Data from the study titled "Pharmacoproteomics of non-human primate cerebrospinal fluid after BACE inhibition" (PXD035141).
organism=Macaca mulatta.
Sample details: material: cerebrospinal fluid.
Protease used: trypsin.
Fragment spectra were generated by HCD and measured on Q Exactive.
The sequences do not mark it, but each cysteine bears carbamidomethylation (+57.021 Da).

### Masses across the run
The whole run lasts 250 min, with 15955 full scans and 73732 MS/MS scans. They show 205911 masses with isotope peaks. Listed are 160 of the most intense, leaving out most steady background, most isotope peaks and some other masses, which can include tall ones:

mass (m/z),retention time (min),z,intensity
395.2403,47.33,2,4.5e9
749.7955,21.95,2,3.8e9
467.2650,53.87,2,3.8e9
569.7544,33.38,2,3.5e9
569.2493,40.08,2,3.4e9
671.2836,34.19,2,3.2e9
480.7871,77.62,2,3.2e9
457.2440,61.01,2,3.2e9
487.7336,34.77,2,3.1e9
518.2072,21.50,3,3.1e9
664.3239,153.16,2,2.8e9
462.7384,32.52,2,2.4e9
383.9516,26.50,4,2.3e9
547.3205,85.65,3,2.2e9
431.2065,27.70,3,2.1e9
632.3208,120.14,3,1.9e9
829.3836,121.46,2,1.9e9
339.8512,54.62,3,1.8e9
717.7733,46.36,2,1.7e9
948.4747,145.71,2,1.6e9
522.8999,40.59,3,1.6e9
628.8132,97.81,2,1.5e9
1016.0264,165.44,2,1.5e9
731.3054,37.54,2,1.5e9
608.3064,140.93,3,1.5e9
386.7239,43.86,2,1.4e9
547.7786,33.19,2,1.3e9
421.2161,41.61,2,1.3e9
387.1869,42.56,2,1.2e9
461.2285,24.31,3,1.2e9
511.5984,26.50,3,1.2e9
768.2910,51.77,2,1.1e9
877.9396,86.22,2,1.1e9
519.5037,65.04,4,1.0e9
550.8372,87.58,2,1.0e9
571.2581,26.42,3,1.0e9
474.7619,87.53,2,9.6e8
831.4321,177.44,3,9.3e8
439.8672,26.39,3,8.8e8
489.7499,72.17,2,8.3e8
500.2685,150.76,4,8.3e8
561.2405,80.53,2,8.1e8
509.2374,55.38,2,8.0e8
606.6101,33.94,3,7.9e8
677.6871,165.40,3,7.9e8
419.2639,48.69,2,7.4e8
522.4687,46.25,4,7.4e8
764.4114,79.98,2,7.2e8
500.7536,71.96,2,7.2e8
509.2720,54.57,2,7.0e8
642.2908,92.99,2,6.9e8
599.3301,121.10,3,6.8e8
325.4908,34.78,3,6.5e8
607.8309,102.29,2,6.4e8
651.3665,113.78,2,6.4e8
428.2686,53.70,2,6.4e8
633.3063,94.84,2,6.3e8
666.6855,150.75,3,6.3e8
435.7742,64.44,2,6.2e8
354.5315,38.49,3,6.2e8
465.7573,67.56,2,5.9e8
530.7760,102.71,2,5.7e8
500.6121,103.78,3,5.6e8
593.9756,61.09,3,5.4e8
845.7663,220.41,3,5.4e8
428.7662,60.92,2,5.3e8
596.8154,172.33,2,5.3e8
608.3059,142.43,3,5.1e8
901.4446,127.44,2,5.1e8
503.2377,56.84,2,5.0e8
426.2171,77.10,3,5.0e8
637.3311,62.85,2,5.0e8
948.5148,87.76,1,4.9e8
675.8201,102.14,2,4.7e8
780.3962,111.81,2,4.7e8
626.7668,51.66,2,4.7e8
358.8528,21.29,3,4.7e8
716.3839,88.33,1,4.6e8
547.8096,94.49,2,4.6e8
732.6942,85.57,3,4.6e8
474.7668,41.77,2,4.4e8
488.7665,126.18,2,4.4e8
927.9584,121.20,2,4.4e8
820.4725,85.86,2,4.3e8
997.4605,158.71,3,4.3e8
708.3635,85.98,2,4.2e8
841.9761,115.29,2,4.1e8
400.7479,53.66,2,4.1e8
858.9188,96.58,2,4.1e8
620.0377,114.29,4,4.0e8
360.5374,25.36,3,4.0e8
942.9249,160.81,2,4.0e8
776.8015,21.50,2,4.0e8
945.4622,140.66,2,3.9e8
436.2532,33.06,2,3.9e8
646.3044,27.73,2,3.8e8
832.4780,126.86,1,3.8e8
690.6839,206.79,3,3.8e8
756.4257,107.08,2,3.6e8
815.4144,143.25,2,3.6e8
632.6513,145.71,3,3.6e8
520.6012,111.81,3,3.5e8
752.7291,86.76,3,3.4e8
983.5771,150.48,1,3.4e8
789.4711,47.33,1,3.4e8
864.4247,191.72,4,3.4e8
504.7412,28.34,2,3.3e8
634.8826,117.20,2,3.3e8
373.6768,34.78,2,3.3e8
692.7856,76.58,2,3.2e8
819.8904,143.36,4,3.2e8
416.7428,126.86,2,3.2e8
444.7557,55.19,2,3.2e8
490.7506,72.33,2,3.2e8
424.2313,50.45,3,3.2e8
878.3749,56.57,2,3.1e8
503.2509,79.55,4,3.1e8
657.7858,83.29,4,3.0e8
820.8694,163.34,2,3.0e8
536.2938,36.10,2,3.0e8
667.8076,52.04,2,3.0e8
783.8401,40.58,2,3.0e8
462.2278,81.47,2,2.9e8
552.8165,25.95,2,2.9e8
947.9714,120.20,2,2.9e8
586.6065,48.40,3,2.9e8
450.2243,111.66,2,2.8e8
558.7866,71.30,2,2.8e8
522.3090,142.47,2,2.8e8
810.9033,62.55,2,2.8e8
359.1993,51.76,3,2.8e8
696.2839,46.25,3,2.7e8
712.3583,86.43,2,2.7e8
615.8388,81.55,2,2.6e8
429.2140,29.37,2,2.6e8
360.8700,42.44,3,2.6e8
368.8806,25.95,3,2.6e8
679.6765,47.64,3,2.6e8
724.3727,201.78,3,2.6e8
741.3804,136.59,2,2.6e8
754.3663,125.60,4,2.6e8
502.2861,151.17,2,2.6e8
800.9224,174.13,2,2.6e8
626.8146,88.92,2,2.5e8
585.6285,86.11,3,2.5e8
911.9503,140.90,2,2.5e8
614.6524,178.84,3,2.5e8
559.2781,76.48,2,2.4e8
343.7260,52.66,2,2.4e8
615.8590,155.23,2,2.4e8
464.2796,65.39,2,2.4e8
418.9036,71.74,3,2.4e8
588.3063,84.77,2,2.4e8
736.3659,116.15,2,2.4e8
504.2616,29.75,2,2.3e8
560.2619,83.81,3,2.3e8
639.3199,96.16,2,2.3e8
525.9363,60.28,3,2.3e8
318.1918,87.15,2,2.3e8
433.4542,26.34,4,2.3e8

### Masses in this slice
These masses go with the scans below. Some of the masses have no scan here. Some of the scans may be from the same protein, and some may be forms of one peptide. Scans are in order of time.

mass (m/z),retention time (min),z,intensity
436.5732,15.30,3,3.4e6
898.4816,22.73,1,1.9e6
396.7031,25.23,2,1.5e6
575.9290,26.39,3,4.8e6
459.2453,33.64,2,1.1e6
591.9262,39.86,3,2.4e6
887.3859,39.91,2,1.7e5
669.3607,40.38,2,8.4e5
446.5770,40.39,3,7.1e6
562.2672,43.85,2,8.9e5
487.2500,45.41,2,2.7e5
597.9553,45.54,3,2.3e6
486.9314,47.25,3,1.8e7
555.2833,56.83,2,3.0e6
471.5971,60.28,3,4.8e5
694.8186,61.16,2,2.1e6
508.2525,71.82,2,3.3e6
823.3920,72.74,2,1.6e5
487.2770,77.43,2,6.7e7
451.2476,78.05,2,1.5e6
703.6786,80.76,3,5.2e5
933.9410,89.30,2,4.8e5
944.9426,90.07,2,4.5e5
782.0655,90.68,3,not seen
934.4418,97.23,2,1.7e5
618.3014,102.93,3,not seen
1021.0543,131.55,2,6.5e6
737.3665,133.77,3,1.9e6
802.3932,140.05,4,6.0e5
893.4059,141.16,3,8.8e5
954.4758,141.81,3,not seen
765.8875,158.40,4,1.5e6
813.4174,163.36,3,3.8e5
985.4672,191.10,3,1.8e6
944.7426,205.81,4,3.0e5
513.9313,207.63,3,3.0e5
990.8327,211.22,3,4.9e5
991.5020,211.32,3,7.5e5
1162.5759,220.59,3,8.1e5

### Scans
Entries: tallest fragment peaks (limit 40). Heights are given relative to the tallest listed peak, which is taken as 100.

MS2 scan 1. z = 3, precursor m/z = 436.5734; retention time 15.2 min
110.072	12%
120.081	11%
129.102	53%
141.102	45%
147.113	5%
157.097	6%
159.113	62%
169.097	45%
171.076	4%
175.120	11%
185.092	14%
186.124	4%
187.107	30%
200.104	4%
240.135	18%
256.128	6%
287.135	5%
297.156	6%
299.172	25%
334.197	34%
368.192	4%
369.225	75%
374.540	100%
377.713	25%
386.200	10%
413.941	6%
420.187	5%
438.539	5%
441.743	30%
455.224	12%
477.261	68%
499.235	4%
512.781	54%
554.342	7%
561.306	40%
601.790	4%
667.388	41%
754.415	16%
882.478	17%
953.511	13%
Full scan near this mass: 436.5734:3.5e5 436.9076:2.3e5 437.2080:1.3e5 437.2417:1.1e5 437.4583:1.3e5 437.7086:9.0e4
Candidate peptides: unassigned

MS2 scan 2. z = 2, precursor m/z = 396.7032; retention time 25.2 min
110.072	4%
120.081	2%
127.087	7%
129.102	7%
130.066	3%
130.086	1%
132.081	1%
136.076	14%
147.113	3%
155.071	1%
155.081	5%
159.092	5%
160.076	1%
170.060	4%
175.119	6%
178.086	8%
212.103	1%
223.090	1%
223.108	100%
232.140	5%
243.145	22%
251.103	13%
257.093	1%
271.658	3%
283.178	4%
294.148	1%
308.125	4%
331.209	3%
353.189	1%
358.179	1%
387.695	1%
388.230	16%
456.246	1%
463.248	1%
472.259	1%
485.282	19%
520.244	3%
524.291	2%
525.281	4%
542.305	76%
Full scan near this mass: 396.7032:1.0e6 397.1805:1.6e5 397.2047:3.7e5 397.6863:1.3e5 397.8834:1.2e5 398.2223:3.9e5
Candidate peptides:
- SYGPGVGR [99%]
Source protein: CD5 molecule like (CD5L, A0A5F8AC66)
Peak labels:
  127.087 int GP-CO
  136.076 Imm-Y
  155.081 int GP
  175.119 y1
  212.103 int GPG
  223.108 a2
  232.140 y2
  243.145 y5^2
  251.103 b2
  271.658 y6^2
  308.125 b3
  331.209 y3
  353.189 y7^2
  387.695 prec-H2O^2
  388.230 y4
  485.282 y5
  525.281 y6-NH3
  542.305 y6

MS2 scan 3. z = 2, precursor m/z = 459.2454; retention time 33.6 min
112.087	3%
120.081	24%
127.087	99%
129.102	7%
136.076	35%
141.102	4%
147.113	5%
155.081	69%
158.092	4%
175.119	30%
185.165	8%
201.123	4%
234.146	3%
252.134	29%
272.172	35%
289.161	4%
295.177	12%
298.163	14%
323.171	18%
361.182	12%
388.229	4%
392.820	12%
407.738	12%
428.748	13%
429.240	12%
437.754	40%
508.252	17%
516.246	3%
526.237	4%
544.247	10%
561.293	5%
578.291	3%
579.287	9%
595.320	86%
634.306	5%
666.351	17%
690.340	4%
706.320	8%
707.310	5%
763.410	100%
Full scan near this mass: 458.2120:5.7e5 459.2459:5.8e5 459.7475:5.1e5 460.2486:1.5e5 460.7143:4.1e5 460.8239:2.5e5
Candidate peptides:
- GPPAPPEPR [99%]
Source protein: Complement C1q tumor necrosis factor-related protein 4 (C1QTNF4, F6ZLI7)
Peak labels:
  112.087 Imm-R-NH3
  127.087 a2
  155.081 b2
  158.092 y1-NH3
  175.119 y1
  252.134 b3
  272.172 y2
  289.161 y5-H2O^2
  295.177 a4
  298.163 y5^2
  323.171 b4
  578.291 y5-NH3
  595.320 y5
  666.351 y6
  763.410 y7

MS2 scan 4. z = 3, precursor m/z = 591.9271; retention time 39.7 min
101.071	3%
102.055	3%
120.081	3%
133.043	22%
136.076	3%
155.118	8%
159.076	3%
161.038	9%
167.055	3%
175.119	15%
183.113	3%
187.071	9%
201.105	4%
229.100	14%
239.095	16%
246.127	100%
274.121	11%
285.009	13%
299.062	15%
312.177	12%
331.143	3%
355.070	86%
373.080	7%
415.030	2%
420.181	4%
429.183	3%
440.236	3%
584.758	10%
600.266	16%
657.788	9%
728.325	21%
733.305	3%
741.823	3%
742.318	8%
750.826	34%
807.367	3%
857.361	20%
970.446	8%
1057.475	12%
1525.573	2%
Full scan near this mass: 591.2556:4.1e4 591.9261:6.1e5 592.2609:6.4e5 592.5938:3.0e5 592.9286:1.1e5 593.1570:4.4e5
Candidate peptides:
- CLGEEQSLEQCQHR [99%]
Source protein: CD5 molecule like (CD5L, A0A5F8AC66)
Peak labels:
  101.071 Imm-Q
  102.055 Imm-E
  133.043 a1
  159.076 int GE-CO
  175.119 y1
  187.071 int GE
  246.127 a2
  274.121 b2
  312.177 y2
  331.143 b3
  420.181 y6-H2O^2
  429.183 y6^2
  440.236 y3
  584.758 y9-NH3^2
  600.266 y4
  657.788 y10^2
  728.325 y5
  741.823 y12-H2O^2
  742.318 y12-NH3^2
  750.826 y12^2
  807.367 y13^2
  857.361 y6
  970.446 y7
  1057.475 y8

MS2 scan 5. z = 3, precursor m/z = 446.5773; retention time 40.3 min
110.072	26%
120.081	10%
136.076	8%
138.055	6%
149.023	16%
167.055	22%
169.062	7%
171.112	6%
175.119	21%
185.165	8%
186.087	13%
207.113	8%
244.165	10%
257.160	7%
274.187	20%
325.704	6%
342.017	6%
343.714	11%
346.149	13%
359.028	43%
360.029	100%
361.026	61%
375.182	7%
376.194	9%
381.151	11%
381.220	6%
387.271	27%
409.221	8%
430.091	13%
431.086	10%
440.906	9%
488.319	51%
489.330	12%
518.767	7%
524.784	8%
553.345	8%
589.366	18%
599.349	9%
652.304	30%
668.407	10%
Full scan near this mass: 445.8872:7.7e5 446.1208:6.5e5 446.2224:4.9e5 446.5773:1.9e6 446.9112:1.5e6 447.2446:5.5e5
Candidate peptides:
- ASLHGGEPTTIVR [99%]
Source protein: Nidogen-1 (NID1, F7DF16)
Peak labels:
  110.072 Imm-H
  175.119 y1
  244.165 a3
  257.160 y2-NH3
  274.187 y2
  343.714 y6^2
  375.182 b8^2
  381.151 int HGGE
  387.271 y3
  409.221 b4
  440.906 prec-NH3^3
  488.319 y4
  524.784 y10-H2O^2
  589.366 y5
  652.304 b7
  668.407 y6-H2O

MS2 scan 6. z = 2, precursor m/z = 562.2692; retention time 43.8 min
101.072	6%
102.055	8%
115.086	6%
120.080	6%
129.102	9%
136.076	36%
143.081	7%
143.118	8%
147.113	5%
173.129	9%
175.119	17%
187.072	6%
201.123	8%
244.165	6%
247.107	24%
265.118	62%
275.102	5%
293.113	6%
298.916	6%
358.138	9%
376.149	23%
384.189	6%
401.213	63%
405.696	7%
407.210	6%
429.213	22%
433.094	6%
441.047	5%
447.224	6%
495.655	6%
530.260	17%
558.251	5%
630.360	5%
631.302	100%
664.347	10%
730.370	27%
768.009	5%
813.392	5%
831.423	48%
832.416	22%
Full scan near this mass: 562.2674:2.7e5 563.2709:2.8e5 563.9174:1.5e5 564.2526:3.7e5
Candidate peptides:
- EYTVTEPER [99%]
Source protein: Nidogen-1 (NID1, F7DF16)
Peak labels:
  102.055 a1
  136.076 Imm-Y
  173.129 int TV-CO
  175.119 y1
  201.123 int TV
  265.118 a2
  275.102 b2-H2O
  293.113 b2
  376.149 b3-H2O
  384.189 y3-NH3
  401.213 y3
  407.210 y7-H2O^2
  530.260 y4
  631.302 y5
  730.370 y6
  831.423 y7

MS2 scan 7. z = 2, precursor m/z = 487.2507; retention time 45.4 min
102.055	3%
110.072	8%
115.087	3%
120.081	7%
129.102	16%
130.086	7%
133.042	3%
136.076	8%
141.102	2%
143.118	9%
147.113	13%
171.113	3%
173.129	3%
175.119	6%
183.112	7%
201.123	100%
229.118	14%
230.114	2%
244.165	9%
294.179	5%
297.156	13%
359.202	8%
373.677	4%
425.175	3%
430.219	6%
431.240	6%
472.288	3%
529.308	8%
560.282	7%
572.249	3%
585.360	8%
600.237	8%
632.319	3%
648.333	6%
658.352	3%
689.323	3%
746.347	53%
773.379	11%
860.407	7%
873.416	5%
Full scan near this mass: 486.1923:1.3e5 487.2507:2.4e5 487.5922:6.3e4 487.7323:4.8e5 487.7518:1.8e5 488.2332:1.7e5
Candidate peptides:
- LSDEGLPSR [99%]
Source protein: Keratocan (KERA, A0A5F7ZJH0)
Peak labels:
  102.055 Imm-E
  173.129 a2
  175.119 y1
  183.112 b2-H2O
  201.123 b2
  359.202 y3
  472.288 y4
  529.308 y5
  658.352 y6
  773.379 y7
  860.407 y8
Looks chimeric with: DLGEEHFK, 2+, precursor 487.73. Ions: y1 147.113, b2 229.118, y2 294.179, y3 431.240, y4 560.282, y5 689.323, y6 746.347

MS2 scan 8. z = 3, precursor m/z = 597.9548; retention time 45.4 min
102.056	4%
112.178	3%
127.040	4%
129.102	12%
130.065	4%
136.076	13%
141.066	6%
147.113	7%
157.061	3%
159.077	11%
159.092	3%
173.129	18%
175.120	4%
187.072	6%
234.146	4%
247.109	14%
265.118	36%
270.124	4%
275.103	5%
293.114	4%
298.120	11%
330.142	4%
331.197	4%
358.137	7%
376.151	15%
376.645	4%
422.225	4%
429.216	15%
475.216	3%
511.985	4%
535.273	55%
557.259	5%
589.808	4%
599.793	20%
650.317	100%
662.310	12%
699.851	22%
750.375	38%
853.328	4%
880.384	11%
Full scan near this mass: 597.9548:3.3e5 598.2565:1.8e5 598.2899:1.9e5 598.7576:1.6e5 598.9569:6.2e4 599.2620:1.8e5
Candidate peptides:
- EYTVTEPEREGAAPSR [90%]
Source protein: Nidogen-1 (NID1, F7DF16)
Peak labels:
  102.056 a1
  136.076 Imm-Y
  159.077 int EG-CO
  175.120 y1
  187.072 int EG
  265.118 a2
  275.103 b2-H2O
  293.114 b2
  376.151 b3-H2O
  422.225 y8^2
  475.216 b4-H2O
  535.273 y10^2
  599.793 y11^2
  650.317 y12^2
  699.851 y13^2
  750.375 y14^2

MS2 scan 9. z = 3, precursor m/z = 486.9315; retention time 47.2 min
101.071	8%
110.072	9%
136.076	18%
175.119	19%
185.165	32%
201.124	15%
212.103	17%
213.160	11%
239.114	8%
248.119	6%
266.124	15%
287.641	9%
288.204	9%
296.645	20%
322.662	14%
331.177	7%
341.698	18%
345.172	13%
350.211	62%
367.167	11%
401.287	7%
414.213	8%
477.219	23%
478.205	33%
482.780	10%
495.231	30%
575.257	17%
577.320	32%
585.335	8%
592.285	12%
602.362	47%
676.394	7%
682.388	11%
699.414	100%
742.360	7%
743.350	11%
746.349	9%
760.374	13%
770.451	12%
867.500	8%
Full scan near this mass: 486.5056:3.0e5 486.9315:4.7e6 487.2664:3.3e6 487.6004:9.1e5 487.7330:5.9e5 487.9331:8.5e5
Candidate peptides:
- QTHQPPAPNSLIR [99%]
Source protein: Complement C1q C chain (C1QC, F7HEL0)
Peak labels:
  101.071 a1
  110.072 Imm-H
  175.119 y1
  201.124 int SL
  212.103 b2-H2O
  239.114 b4-H2O^2
  248.119 b4^2
  266.124 int HQ
  287.641 b5-H2O^2
  288.204 y2
  296.645 b5^2
  341.698 y6-NH3^2
  345.172 b6^2
  350.211 y6^2
  401.287 y3
  477.219 b4-H2O
  478.205 b4-NH3
  482.780 y9^2
  495.231 b4
  575.257 b5-NH3
  585.335 y5-NH3
  592.285 b5
  602.362 y5
  682.388 y6-NH3
  699.414 y6
  742.360 b7-H2O
  743.350 b7-NH3
  760.374 b7
  770.451 y7
  867.500 y8

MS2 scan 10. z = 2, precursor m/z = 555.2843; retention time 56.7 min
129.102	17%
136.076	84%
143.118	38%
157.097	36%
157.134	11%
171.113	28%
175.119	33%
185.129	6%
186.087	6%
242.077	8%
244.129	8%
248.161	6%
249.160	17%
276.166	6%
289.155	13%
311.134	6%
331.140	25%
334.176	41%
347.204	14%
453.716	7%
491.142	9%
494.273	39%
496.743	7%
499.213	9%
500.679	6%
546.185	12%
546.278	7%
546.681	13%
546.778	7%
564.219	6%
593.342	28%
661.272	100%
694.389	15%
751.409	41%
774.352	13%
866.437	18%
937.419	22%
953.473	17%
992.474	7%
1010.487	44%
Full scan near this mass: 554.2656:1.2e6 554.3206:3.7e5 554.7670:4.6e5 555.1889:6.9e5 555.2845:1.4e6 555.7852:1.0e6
Candidate peptides:
- VGSDGTVFATR [99%]
Source protein: Cadherin-4 (CDH4, F7DGM2)
Peak labels:
  129.102 a2
  157.097 b2
  175.119 y1
  244.129 b3
  276.166 y2
  347.204 y3
  494.273 y4
  496.743 y10-H2O^2
  499.213 b6-H2O
  546.278 prec-H2O^2
  546.778 prec-H2O^2+i
  593.342 y5
  694.389 y6
  751.409 y7
  866.437 y8
  953.473 y9
  992.474 y10-H2O
  1010.487 y10

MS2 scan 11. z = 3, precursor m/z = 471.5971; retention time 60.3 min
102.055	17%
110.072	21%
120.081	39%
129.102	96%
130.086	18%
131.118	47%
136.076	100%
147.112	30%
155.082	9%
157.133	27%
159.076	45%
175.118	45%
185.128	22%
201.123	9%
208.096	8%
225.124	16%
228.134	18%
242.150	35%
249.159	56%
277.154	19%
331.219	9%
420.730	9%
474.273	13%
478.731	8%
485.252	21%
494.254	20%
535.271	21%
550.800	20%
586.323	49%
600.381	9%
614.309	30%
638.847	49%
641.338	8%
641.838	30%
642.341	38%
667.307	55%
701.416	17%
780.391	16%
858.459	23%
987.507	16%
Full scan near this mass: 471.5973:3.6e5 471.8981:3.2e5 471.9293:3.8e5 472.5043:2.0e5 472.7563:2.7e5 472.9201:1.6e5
Candidate peptides:
- LQALEEEKPSLR [99%]
Source protein: Ribonuclease inhibitor (LOC720791, F7CA88)
Peak labels:
  102.055 Imm-E
  175.118 y1
  225.124 b2-NH3
  228.134 y4-NH3^2
  242.150 b2
  420.730 y7-H2O^2
  485.252 y8-H2O^2
  494.254 y8^2
  550.800 y9^2
  586.323 y10^2
  600.381 y5
  641.338 y11-H2O^2
  641.838 y11-NH3^2
  642.341 y11-NH3^2+i
  858.459 y7
  987.507 y8

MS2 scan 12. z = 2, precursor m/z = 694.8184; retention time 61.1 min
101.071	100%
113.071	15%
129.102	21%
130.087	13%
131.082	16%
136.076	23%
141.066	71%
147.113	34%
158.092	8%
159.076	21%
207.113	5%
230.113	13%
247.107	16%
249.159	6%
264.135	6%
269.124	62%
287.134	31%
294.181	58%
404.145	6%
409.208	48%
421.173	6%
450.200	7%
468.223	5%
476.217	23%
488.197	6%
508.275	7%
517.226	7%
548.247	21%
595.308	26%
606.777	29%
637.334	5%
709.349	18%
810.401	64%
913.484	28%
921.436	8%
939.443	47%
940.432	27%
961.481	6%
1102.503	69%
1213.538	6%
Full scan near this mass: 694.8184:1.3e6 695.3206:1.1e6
Candidate peptides:
- GTQYETNSVDFK [99%]
Source protein: Cadherin-4 (CDH4, F7DGM2)
Peak labels:
  101.071 Imm-Q
  129.102 y1-H2O
  130.087 y1-NH3
  131.082 a2
  136.076 Imm-Y
  141.066 b2-H2O
  147.113 y1
  159.076 b2
  230.113 int TQ
  269.124 b3-H2O
  287.134 b3
  294.181 y2
  409.208 y3
  421.173 int QYE
  450.200 b4
  508.275 y4
  595.308 y5
  606.777 y10-H2O^2
  709.349 y6
  810.401 y7
  921.436 y8-H2O
  939.443 y8
  1102.503 y9
  1213.538 y10-NH3

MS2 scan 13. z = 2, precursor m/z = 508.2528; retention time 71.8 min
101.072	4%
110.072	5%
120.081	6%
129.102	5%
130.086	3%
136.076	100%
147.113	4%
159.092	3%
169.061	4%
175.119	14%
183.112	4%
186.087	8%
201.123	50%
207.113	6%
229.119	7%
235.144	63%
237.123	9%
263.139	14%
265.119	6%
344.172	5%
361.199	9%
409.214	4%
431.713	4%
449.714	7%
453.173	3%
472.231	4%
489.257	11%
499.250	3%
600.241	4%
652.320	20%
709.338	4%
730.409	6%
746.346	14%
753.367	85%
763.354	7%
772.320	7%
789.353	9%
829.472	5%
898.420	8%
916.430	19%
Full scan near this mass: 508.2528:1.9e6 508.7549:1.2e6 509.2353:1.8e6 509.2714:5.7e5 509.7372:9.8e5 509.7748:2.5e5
Candidate peptides:
- VYTYQWR [99%]
Source protein: Nidogen-1 (NID1, F7DF16)
Peak labels:
  101.072 Imm-Q
  136.076 Imm-Y
  159.092 Imm-W
  175.119 y1
  235.144 a2
  237.123 int YT-CO
  263.139 b2
  265.119 int YT
  344.172 y2-NH3
  361.199 y2
  449.714 y6-H2O^2
  472.231 y3-NH3
  489.257 y3
  499.250 prec-H2O^2
  652.320 y4
  753.367 y5
  898.420 y6-H2O
  916.430 y6

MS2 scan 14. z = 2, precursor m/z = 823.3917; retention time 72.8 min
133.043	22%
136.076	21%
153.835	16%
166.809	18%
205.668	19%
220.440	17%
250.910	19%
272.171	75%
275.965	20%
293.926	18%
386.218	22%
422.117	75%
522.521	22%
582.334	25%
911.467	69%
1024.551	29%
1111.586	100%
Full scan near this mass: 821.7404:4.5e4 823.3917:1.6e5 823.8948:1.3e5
Candidate peptides:
- CTCISISNQPVNPR [99%]
Source protein: C-X-C motif chemokine 10 (CXCL10, Q8MIZ1)
Peak labels:
  133.043 a1
  272.171 y2
  386.218 y3
  422.117 b3
  582.334 y5
  911.467 y8
  1024.551 y9
  1111.586 y10

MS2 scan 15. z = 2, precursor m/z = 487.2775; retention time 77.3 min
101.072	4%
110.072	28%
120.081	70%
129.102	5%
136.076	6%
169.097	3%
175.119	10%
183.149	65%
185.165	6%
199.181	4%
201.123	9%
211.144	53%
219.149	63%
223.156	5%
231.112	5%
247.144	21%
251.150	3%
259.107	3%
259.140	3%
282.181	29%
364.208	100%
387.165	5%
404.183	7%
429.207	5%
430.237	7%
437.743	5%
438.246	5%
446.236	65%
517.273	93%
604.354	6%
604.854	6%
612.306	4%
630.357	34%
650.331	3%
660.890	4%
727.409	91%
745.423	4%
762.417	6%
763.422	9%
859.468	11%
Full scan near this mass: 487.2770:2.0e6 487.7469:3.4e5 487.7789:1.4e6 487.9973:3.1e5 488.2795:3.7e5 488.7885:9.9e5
Candidate peptides:
- VFPDLLNR [60%]
Source protein: Melanoma-associated antigen E1 (EGK_20659, G7NS60), if the peptide is right
Peak labels:
  120.081 Imm-F
  175.119 y1
  219.149 a2
  247.144 b2
  364.208 y6^2
  437.743 y7^2
  438.246 y7^2+i
  630.357 y5
  727.409 y6

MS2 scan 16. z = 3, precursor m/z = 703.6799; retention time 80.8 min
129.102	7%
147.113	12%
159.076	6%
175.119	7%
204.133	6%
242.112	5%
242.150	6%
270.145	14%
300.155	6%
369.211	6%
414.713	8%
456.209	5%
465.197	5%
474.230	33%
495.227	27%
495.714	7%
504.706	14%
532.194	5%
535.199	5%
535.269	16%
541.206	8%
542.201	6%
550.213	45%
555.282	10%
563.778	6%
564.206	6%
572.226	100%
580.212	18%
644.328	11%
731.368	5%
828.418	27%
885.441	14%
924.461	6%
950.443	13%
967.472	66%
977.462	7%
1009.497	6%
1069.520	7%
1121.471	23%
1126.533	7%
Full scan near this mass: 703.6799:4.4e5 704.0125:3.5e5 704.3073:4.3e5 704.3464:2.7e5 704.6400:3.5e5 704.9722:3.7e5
Candidate peptides:
- GEP[Oxidation]GVVGAAGTAGPSGPSGLP[Oxidation]GER [35%]
Source protein: Collagen alpha-2(I) chain (COL1A2, H9Z2D1), if the peptide is right
Peak labels:
  159.076 a2
  175.119 y1
  242.112 int GPS
  270.145 int P[Oxidation]GV
  369.211 int P[Oxidation]GVV
  414.713 y8^2
  456.209 b5
  474.230 y4
  535.269 y11^2
  555.282 b6
  563.778 y12^2
  644.328 y6
  731.368 y7
  828.418 y8
  885.441 y9
  1069.520 y11
  1126.533 y12

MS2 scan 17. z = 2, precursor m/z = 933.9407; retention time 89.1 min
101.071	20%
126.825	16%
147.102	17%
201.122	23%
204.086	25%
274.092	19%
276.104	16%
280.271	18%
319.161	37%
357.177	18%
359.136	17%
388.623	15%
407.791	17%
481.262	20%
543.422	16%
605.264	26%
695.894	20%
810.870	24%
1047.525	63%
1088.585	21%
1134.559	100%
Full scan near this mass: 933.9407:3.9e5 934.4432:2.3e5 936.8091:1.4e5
Candidate peptides:
- DIQM[Oxidation]TQSPSSLSASVGDK [90%]
Source protein: a variant or close relative of IGKV1-21*01 (IGKV1-21, A0AA48SFJ8)
Peak labels:
  101.071 Imm-Q
  201.122 a2
  319.161 y3
  357.177 b3
  605.264 b5
  810.870 y16-H2O^2
  1047.525 y11
  1134.559 y12

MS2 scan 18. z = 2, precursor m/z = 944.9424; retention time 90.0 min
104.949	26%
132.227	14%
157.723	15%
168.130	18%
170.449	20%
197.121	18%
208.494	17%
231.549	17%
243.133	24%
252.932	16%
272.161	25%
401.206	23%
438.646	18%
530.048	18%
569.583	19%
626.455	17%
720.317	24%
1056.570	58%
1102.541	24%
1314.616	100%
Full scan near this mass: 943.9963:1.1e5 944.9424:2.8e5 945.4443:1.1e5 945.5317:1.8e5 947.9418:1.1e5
Candidate peptides:
- SALESSPDPATLSEEEAR [90%]
Source protein: Calcitonin related polypeptide beta (CALCB, A0A5F8A1F7)
Peak labels:
  272.161 b3
  401.206 b4
  720.317 y6
  1102.541 y10
  1314.616 y12

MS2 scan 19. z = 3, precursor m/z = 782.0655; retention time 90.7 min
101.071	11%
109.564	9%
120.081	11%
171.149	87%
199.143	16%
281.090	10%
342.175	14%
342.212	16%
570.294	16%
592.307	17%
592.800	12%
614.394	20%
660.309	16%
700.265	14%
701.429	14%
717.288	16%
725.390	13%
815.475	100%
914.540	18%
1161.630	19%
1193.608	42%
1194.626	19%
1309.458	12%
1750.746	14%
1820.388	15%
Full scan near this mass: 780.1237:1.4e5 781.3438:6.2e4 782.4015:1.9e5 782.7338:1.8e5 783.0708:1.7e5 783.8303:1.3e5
Candidate peptides:
- VVTFCGHTSQANQVNSGGVLLR [60%]
Source protein: Complement C1q C chain (C1QC, F7HEL0), if the peptide is right
Peak labels:
  101.071 Imm-Q
  120.081 Imm-F
  171.149 a2
  199.143 b2
  342.175 int NQV
  342.212 y7-H2O^2
  614.394 y6
  701.429 y7
  815.475 y8
  914.540 y9

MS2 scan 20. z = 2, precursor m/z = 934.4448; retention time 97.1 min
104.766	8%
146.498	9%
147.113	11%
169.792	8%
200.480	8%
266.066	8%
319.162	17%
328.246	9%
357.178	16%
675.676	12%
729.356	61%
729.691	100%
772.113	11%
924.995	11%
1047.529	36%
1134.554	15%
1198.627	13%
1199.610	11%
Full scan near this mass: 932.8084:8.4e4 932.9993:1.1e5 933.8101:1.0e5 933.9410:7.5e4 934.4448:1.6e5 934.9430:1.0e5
Candidate peptides:
- DIQM[Oxidation]TQSPSSLSASVGDK picked at isotope +1 [90%]
Source protein: a variant or close relative of IGKV1-21*01 (IGKV1-21, A0AA48SFJ8)
Peak labels:
  147.113 y1
  319.162 y3
  357.178 b3
  1047.529 y11
  1134.554 y12

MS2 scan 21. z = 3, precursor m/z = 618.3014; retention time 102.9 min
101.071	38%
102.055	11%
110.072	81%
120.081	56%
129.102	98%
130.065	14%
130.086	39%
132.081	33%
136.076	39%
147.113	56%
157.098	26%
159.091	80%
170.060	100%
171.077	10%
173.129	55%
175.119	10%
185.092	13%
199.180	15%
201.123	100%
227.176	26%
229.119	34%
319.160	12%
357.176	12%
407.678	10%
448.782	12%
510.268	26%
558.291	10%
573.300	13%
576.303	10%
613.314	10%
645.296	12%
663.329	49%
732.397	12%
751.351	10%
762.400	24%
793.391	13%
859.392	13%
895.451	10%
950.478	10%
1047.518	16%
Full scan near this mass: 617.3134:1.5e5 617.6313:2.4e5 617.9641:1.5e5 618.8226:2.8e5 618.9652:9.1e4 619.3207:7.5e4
Candidate peptides:
- DIQMTQSPSSLSASVGDK picked at isotope +2 [90%]
Source protein: a variant or close relative of IGKV1-21*01 (IGKV1-21, A0AA48SFJ8)
Peak labels:
  101.071 Imm-Q
  129.102 y1-H2O
  130.086 y1-NH3
  147.113 y1
  201.123 a2
  229.119 b2
  319.160 y3
  357.176 b3
  558.291 y6-H2O
  576.303 y6
  663.329 y7
  950.478 y10

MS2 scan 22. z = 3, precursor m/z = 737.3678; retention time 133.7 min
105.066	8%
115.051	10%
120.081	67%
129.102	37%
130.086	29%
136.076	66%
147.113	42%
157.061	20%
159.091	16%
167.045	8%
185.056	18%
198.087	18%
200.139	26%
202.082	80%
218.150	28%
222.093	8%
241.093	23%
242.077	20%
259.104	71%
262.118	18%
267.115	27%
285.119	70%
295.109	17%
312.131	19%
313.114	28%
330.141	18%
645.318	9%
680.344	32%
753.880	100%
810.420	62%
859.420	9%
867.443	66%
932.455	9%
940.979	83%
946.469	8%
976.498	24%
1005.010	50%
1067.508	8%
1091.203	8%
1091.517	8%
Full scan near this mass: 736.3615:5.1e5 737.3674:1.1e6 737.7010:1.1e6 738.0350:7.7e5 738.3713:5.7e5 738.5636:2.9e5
Candidate peptides:
- SNGAFNIFANDRESIENLAK [90%]
Source protein: Nidogen-1 (NID1, F7DF16)
Peak labels:
  120.081 Imm-F
  129.102 y1-H2O
  130.086 y1-NH3
  147.113 y1
  185.056 b2-NH3
  200.139 y2-H2O
  202.082 b2
  218.150 y2
  241.093 b3-H2O
  242.077 b3-NH3
  259.104 b3
  262.118 int FN
  312.131 b4-H2O
  313.114 b4-NH3
  330.141 b4
  680.344 y12^2
  753.880 y13^2
  810.420 y14^2
  867.443 y15^2
  940.979 y16^2
  976.498 y17^2
  1005.010 y18^2

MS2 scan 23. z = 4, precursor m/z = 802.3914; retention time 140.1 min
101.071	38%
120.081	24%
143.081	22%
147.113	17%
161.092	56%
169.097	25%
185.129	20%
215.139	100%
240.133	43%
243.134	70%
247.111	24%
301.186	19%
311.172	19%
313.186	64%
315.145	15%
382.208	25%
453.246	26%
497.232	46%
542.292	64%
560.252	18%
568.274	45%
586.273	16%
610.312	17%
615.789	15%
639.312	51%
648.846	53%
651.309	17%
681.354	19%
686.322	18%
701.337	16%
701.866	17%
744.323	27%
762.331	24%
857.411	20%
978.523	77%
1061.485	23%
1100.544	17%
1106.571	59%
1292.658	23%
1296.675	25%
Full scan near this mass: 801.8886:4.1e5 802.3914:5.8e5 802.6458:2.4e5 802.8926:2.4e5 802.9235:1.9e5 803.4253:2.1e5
Candidate peptides: no reliable match

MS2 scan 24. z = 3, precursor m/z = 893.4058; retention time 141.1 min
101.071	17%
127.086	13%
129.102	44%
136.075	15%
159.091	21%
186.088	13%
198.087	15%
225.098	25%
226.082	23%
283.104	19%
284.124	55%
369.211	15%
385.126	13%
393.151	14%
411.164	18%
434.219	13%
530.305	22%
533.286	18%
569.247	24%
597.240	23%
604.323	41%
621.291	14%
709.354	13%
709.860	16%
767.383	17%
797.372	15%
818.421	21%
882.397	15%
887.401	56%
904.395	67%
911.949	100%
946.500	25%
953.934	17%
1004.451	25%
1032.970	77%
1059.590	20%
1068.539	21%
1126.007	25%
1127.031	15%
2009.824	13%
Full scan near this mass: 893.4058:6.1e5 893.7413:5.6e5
Candidate peptides:
- QNGQWGTVCDDGWDIKDVAVVCR [99%]
Source protein: CD5 molecule like (CD5L, A0A5F8AC66)
Peak labels:
  101.071 a1
  159.091 Imm-W
  225.098 b2-H2O
  226.082 b2-NH3
  283.104 b3-NH3
  411.164 b4-NH3
  434.219 y3
  530.305 y9^2
  533.286 y4
  597.240 b5-NH3
  604.323 y5
  709.354 y12^2
  709.860 y12^2+i
  818.421 y7
  887.401 prec-H2O^3
  904.395 y15^2
  946.500 y8
  953.934 y16^2
  1004.451 y17^2
  1032.970 y18^2
  1059.590 y9
  1126.007 y19^2

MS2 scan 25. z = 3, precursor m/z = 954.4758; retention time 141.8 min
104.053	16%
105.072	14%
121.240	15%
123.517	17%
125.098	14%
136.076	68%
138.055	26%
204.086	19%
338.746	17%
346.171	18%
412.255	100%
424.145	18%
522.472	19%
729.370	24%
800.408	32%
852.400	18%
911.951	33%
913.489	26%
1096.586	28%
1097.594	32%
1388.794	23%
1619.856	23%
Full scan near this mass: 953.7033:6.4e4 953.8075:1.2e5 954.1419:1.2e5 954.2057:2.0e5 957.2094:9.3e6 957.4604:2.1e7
Candidate peptides:
- FYDRSDIDSVYVTTNGIIATSEPPAK picked at isotope +2 [55%]
Source protein: Nidogen-1 (NID1, F7DF16), if the peptide is right
Peak labels:
  136.076 Imm-Y
  412.255 y4
  729.370 y7
  800.408 y8
  913.489 y9

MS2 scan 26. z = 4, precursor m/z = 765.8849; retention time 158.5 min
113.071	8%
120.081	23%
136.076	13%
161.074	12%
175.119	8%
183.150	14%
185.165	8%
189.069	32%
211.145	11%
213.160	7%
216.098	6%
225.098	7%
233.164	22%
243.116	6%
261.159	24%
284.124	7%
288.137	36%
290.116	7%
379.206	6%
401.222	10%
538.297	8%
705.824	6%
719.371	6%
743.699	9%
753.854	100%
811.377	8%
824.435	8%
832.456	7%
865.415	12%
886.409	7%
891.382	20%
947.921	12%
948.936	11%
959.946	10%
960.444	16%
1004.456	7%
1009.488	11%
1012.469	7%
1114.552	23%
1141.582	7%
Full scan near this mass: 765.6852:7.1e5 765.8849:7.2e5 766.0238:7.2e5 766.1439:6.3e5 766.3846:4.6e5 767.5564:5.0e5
Candidate peptides:
- IFVGSSQIPIVFENTDLHSYVVMNHGR picked at isotope +1 [85%]
Source protein: Nidogen-1 (NID1, F7DF16)
Peak labels:
  120.081 Imm-F
  136.076 Imm-Y
  175.119 y1
  233.164 a2
  261.159 b2
  705.824 y12-NH3^2
  719.371 b7
  832.456 b8
  886.409 y15^2
  959.946 y16^2
  960.444 y16^2+i
  1009.488 y17^2
  1114.552 y19^2

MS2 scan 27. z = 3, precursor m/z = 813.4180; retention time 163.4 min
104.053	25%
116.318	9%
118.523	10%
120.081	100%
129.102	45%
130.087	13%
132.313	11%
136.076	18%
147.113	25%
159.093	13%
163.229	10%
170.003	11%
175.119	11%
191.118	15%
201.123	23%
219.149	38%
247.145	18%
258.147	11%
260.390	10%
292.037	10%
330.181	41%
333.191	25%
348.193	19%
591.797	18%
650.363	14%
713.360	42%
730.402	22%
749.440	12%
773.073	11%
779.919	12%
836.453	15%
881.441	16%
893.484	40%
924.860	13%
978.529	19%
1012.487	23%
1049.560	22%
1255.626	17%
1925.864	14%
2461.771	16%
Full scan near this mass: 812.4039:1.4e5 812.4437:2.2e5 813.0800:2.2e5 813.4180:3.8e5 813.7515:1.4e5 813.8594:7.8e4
Candidate peptides:
- KENNQVPAMVAFSQGSVGFLWK picked at isotope +1 [99%]
Source protein: Nidogen-1 (NID1, F7DF16)
Peak labels:
  104.053 Imm-M
  120.081 Imm-F
  129.102 y1-H2O
  130.087 y1-NH3
  147.113 y1
  159.093 Imm-W
  258.147 b2
  333.191 y2
  591.797 b11^2
  650.363 y5
  713.360 b6
  749.440 y6
  836.453 y7
  881.441 b8
  893.484 y8
  1012.487 b9
  1255.626 y11

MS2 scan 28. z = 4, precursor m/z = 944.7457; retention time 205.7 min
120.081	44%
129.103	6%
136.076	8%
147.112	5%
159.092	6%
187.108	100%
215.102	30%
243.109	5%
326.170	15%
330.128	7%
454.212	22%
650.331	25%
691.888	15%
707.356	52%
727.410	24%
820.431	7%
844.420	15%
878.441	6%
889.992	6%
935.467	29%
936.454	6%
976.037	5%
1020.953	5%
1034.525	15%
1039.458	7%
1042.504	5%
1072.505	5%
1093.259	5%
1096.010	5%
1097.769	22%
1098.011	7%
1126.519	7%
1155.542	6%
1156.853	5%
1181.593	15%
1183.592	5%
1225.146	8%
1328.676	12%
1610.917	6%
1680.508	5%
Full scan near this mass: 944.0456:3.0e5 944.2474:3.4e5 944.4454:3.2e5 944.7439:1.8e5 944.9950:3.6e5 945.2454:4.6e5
Candidate peptides:
- TNKPSRLPFLDIAPLDIGGANQEFFVDIGPVCFK [90%]
Source protein: Collagen alpha-2(I) chain (COL1A2, H9Z2D1)
Peak labels:
  120.081 Imm-F
  129.103 y1-H2O
  147.112 y1
  187.108 int VD-CO
  215.102 int VD
  243.109 int NQ
  326.170 int PLD
  454.212 y3
  650.331 y5
  691.888 b12^2
  707.356 y6
  727.410 b13^2
  820.431 y7
  889.992 b16^2
  935.467 y8
  1034.525 y9
  1181.593 y10
  1328.676 y11

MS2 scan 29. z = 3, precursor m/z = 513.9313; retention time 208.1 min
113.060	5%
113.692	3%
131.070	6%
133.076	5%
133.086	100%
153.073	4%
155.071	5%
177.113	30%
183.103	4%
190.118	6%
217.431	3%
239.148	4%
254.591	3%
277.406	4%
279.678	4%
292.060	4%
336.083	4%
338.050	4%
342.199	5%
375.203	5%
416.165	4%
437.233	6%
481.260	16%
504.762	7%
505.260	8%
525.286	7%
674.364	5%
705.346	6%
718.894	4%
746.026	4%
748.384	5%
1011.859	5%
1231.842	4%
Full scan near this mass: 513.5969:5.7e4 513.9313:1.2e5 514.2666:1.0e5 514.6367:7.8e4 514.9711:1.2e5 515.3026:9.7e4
Candidate peptides: none found

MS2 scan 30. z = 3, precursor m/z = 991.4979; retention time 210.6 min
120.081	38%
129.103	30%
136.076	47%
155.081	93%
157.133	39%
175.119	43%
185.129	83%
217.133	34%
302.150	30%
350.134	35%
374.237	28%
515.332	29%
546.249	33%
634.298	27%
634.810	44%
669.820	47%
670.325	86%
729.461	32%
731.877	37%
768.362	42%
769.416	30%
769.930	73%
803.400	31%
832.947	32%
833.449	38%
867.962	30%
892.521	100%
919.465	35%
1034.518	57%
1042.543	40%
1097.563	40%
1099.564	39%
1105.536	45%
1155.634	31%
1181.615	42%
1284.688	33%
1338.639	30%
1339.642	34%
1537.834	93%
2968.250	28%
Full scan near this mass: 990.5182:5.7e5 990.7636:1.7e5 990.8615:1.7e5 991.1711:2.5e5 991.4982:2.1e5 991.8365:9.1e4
Candidate peptides:
- ESHPGLFPPTFGAIGPFLADLDTTDGLGK picked at isotope +2 [90%]
Source protein: Nidogen-1 (NID1, F7DF16)
Peak labels:
  120.081 Imm-F
  129.103 y1-H2O
  302.150 b6-H2O^2
  374.237 y4
  634.298 b12^2
  669.820 b13^2
  670.325 b13^2+i
  731.877 y14^2
  768.362 b7
  803.400 b16^2
  919.465 y9
  1105.536 y11
  1338.639 b13
  1339.642 b13+i

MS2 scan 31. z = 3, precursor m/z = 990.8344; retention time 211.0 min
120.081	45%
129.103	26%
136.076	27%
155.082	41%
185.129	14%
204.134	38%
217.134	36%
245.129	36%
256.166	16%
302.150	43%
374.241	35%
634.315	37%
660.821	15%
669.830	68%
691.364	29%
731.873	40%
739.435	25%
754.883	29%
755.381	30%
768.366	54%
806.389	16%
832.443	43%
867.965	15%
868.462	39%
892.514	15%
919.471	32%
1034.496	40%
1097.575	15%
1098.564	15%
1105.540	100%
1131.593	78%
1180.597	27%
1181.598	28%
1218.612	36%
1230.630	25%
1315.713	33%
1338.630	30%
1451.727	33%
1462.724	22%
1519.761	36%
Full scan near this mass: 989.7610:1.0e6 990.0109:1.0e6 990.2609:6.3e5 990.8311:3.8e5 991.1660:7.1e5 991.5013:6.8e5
Candidate peptides:
- ESHPGLFPPTFGAIGPFLADLDTTDGLGK [90%]
Source protein: Nidogen-1 (NID1, F7DF16)
Peak labels:
  120.081 Imm-F
  129.103 y1-H2O
  155.082 int PG
  185.129 int AI
  204.134 y2
  217.134 int FP-CO
  245.129 int FP
  302.150 b6-H2O^2
  374.241 y4
  634.315 b12^2
  660.821 b13-H2O^2
  669.830 b13^2
  691.364 y7
  731.873 y14^2
  754.883 b15^2
  755.381 b15^2+i
  768.366 b7
  806.389 y8
  919.471 y9
  1034.496 y10
  1105.540 y11
  1218.612 y12
  1338.630 b13
  1451.727 b14
  1462.724 y14
  1519.761 y15

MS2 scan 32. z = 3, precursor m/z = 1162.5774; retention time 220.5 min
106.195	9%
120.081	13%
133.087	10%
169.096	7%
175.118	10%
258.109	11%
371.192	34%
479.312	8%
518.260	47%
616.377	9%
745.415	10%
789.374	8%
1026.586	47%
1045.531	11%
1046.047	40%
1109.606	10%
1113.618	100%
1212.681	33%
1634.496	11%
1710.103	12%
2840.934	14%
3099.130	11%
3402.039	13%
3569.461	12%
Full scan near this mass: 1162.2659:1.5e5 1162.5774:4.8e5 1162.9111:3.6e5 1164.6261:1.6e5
Candidate peptides:
- QELFPFGPGQGDLELEDGDDLVSPALELSGALR picked at isotope +1 [90%]
Source protein: Nidogen-1 (NID1, F7DF16)
Peak labels:
  120.081 Imm-F
  169.096 int PA
  175.118 y1
  258.109 b2
  371.192 b3
  518.260 b4
  616.377 y6
  745.415 y7
  1026.586 y10
  1113.618 y11
  1212.681 y12

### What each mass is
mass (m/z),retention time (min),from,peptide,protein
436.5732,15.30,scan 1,unassigned,-
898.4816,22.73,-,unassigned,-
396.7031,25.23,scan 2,SYGPGVGR,CD5L
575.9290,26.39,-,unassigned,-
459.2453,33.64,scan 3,GPPAPPEPR,C1QTNF4
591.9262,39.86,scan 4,CLGEEQSLEQCQHR,CD5L
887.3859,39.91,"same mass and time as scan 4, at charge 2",CLGEEQSLEQCQHR,CD5L
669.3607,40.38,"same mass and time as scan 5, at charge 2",ASLHGGEPTTIVR,NID1
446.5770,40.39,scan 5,ASLHGGEPTTIVR,NID1
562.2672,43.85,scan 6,EYTVTEPER,NID1
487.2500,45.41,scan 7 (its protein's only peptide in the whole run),LSDEGLPSR,KERA (rests on one peptide)
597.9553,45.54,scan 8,EYTVTEPEREGAAPSR,NID1
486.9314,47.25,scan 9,QTHQPPAPNSLIR,C1QC
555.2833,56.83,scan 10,VGSDGTVFATR,CDH4
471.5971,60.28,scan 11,LQALEEEKPSLR,Ribonuclease inhibitor (F7CA88)
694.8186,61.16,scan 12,GTQYETNSVDFK,CDH4
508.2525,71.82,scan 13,VYTYQWR,NID1
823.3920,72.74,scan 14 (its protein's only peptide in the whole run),CTCISISNQPVNPR,CXCL10 (rests on one peptide)
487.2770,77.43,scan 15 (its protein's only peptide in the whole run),VFPDLLNR (uncertain),"Melanoma-associated antigen E1 (G7NS60), if the peptide is right (rests on one peptide)"
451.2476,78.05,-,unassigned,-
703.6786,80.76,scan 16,GEP[Oxidation]GVVGAAGTAGPSGPSGLP[Oxidation]GER (only a guess),"COL1A2, if the peptide is right"
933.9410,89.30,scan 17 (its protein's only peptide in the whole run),DIQM[Oxidation]TQSPSSLSASVGDK,a variant or close relative of IGKV1-21 (rests on one peptide)
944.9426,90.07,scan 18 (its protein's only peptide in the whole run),SALESSPDPATLSEEEAR,CALCB (rests on one peptide)
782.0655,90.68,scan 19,VVTFCGHTSQANQVNSGGVLLR (uncertain),"C1QC, if the peptide is right"
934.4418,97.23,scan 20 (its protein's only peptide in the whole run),DIQM[Oxidation]TQSPSSLSASVGDK picked at isotope +1,a variant or close relative of IGKV1-21 (rests on one peptide)
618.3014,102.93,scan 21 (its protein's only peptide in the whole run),DIQMTQSPSSLSASVGDK picked at isotope +2,a variant or close relative of IGKV1-21 (rests on one peptide)
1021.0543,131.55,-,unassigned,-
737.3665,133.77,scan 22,SNGAFNIFANDRESIENLAK,NID1
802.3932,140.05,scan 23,unassigned,-
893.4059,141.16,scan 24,QNGQWGTVCDDGWDIKDVAVVCR,CD5L
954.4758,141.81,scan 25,FYDRSDIDSVYVTTNGIIATSEPPAK picked at isotope +2 (uncertain),"NID1, if the peptide is right"
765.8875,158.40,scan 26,IFVGSSQIPIVFENTDLHSYVVMNHGR picked at isotope +1,NID1
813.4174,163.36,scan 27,KENNQVPAMVAFSQGSVGFLWK picked at isotope +1,NID1
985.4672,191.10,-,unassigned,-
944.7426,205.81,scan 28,TNKPSRLPFLDIAPLDIGGANQEFFVDIGPVCFK,COL1A2
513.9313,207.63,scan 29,unassigned,-
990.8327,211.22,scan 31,ESHPGLFPPTFGAIGPFLADLDTTDGLGK,NID1
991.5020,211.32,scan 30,ESHPGLFPPTFGAIGPFLADLDTTDGLGK picked at isotope +2,NID1
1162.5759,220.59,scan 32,QELFPFGPGQGDLELEDGDDLVSPALELSGALR picked at isotope +1,NID1

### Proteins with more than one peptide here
- Scans 2, 4 and 24: 3 peptides of CD5 molecule like (CD5L, A0A5F8AC66). These scans cover residues 41-63, 300-307 and 315-328 of its 361 residues.
- Scans 5, 6, 8, 13, 22, 26, 27, 30, 31 and 32: 9 peptides of Nidogen-1 (NID1, F7DF16). These scans cover residues 32-64, 91-119, 210-251, 442-468, 588-610 and 1005-1017 of its 1247 residues. Scan 25 may belong here too.
- Scans 10 and 12: 2 peptides of Cadherin-4 (CDH4, F7DGM2). These scans cover residues 67-89 of its 916 residues.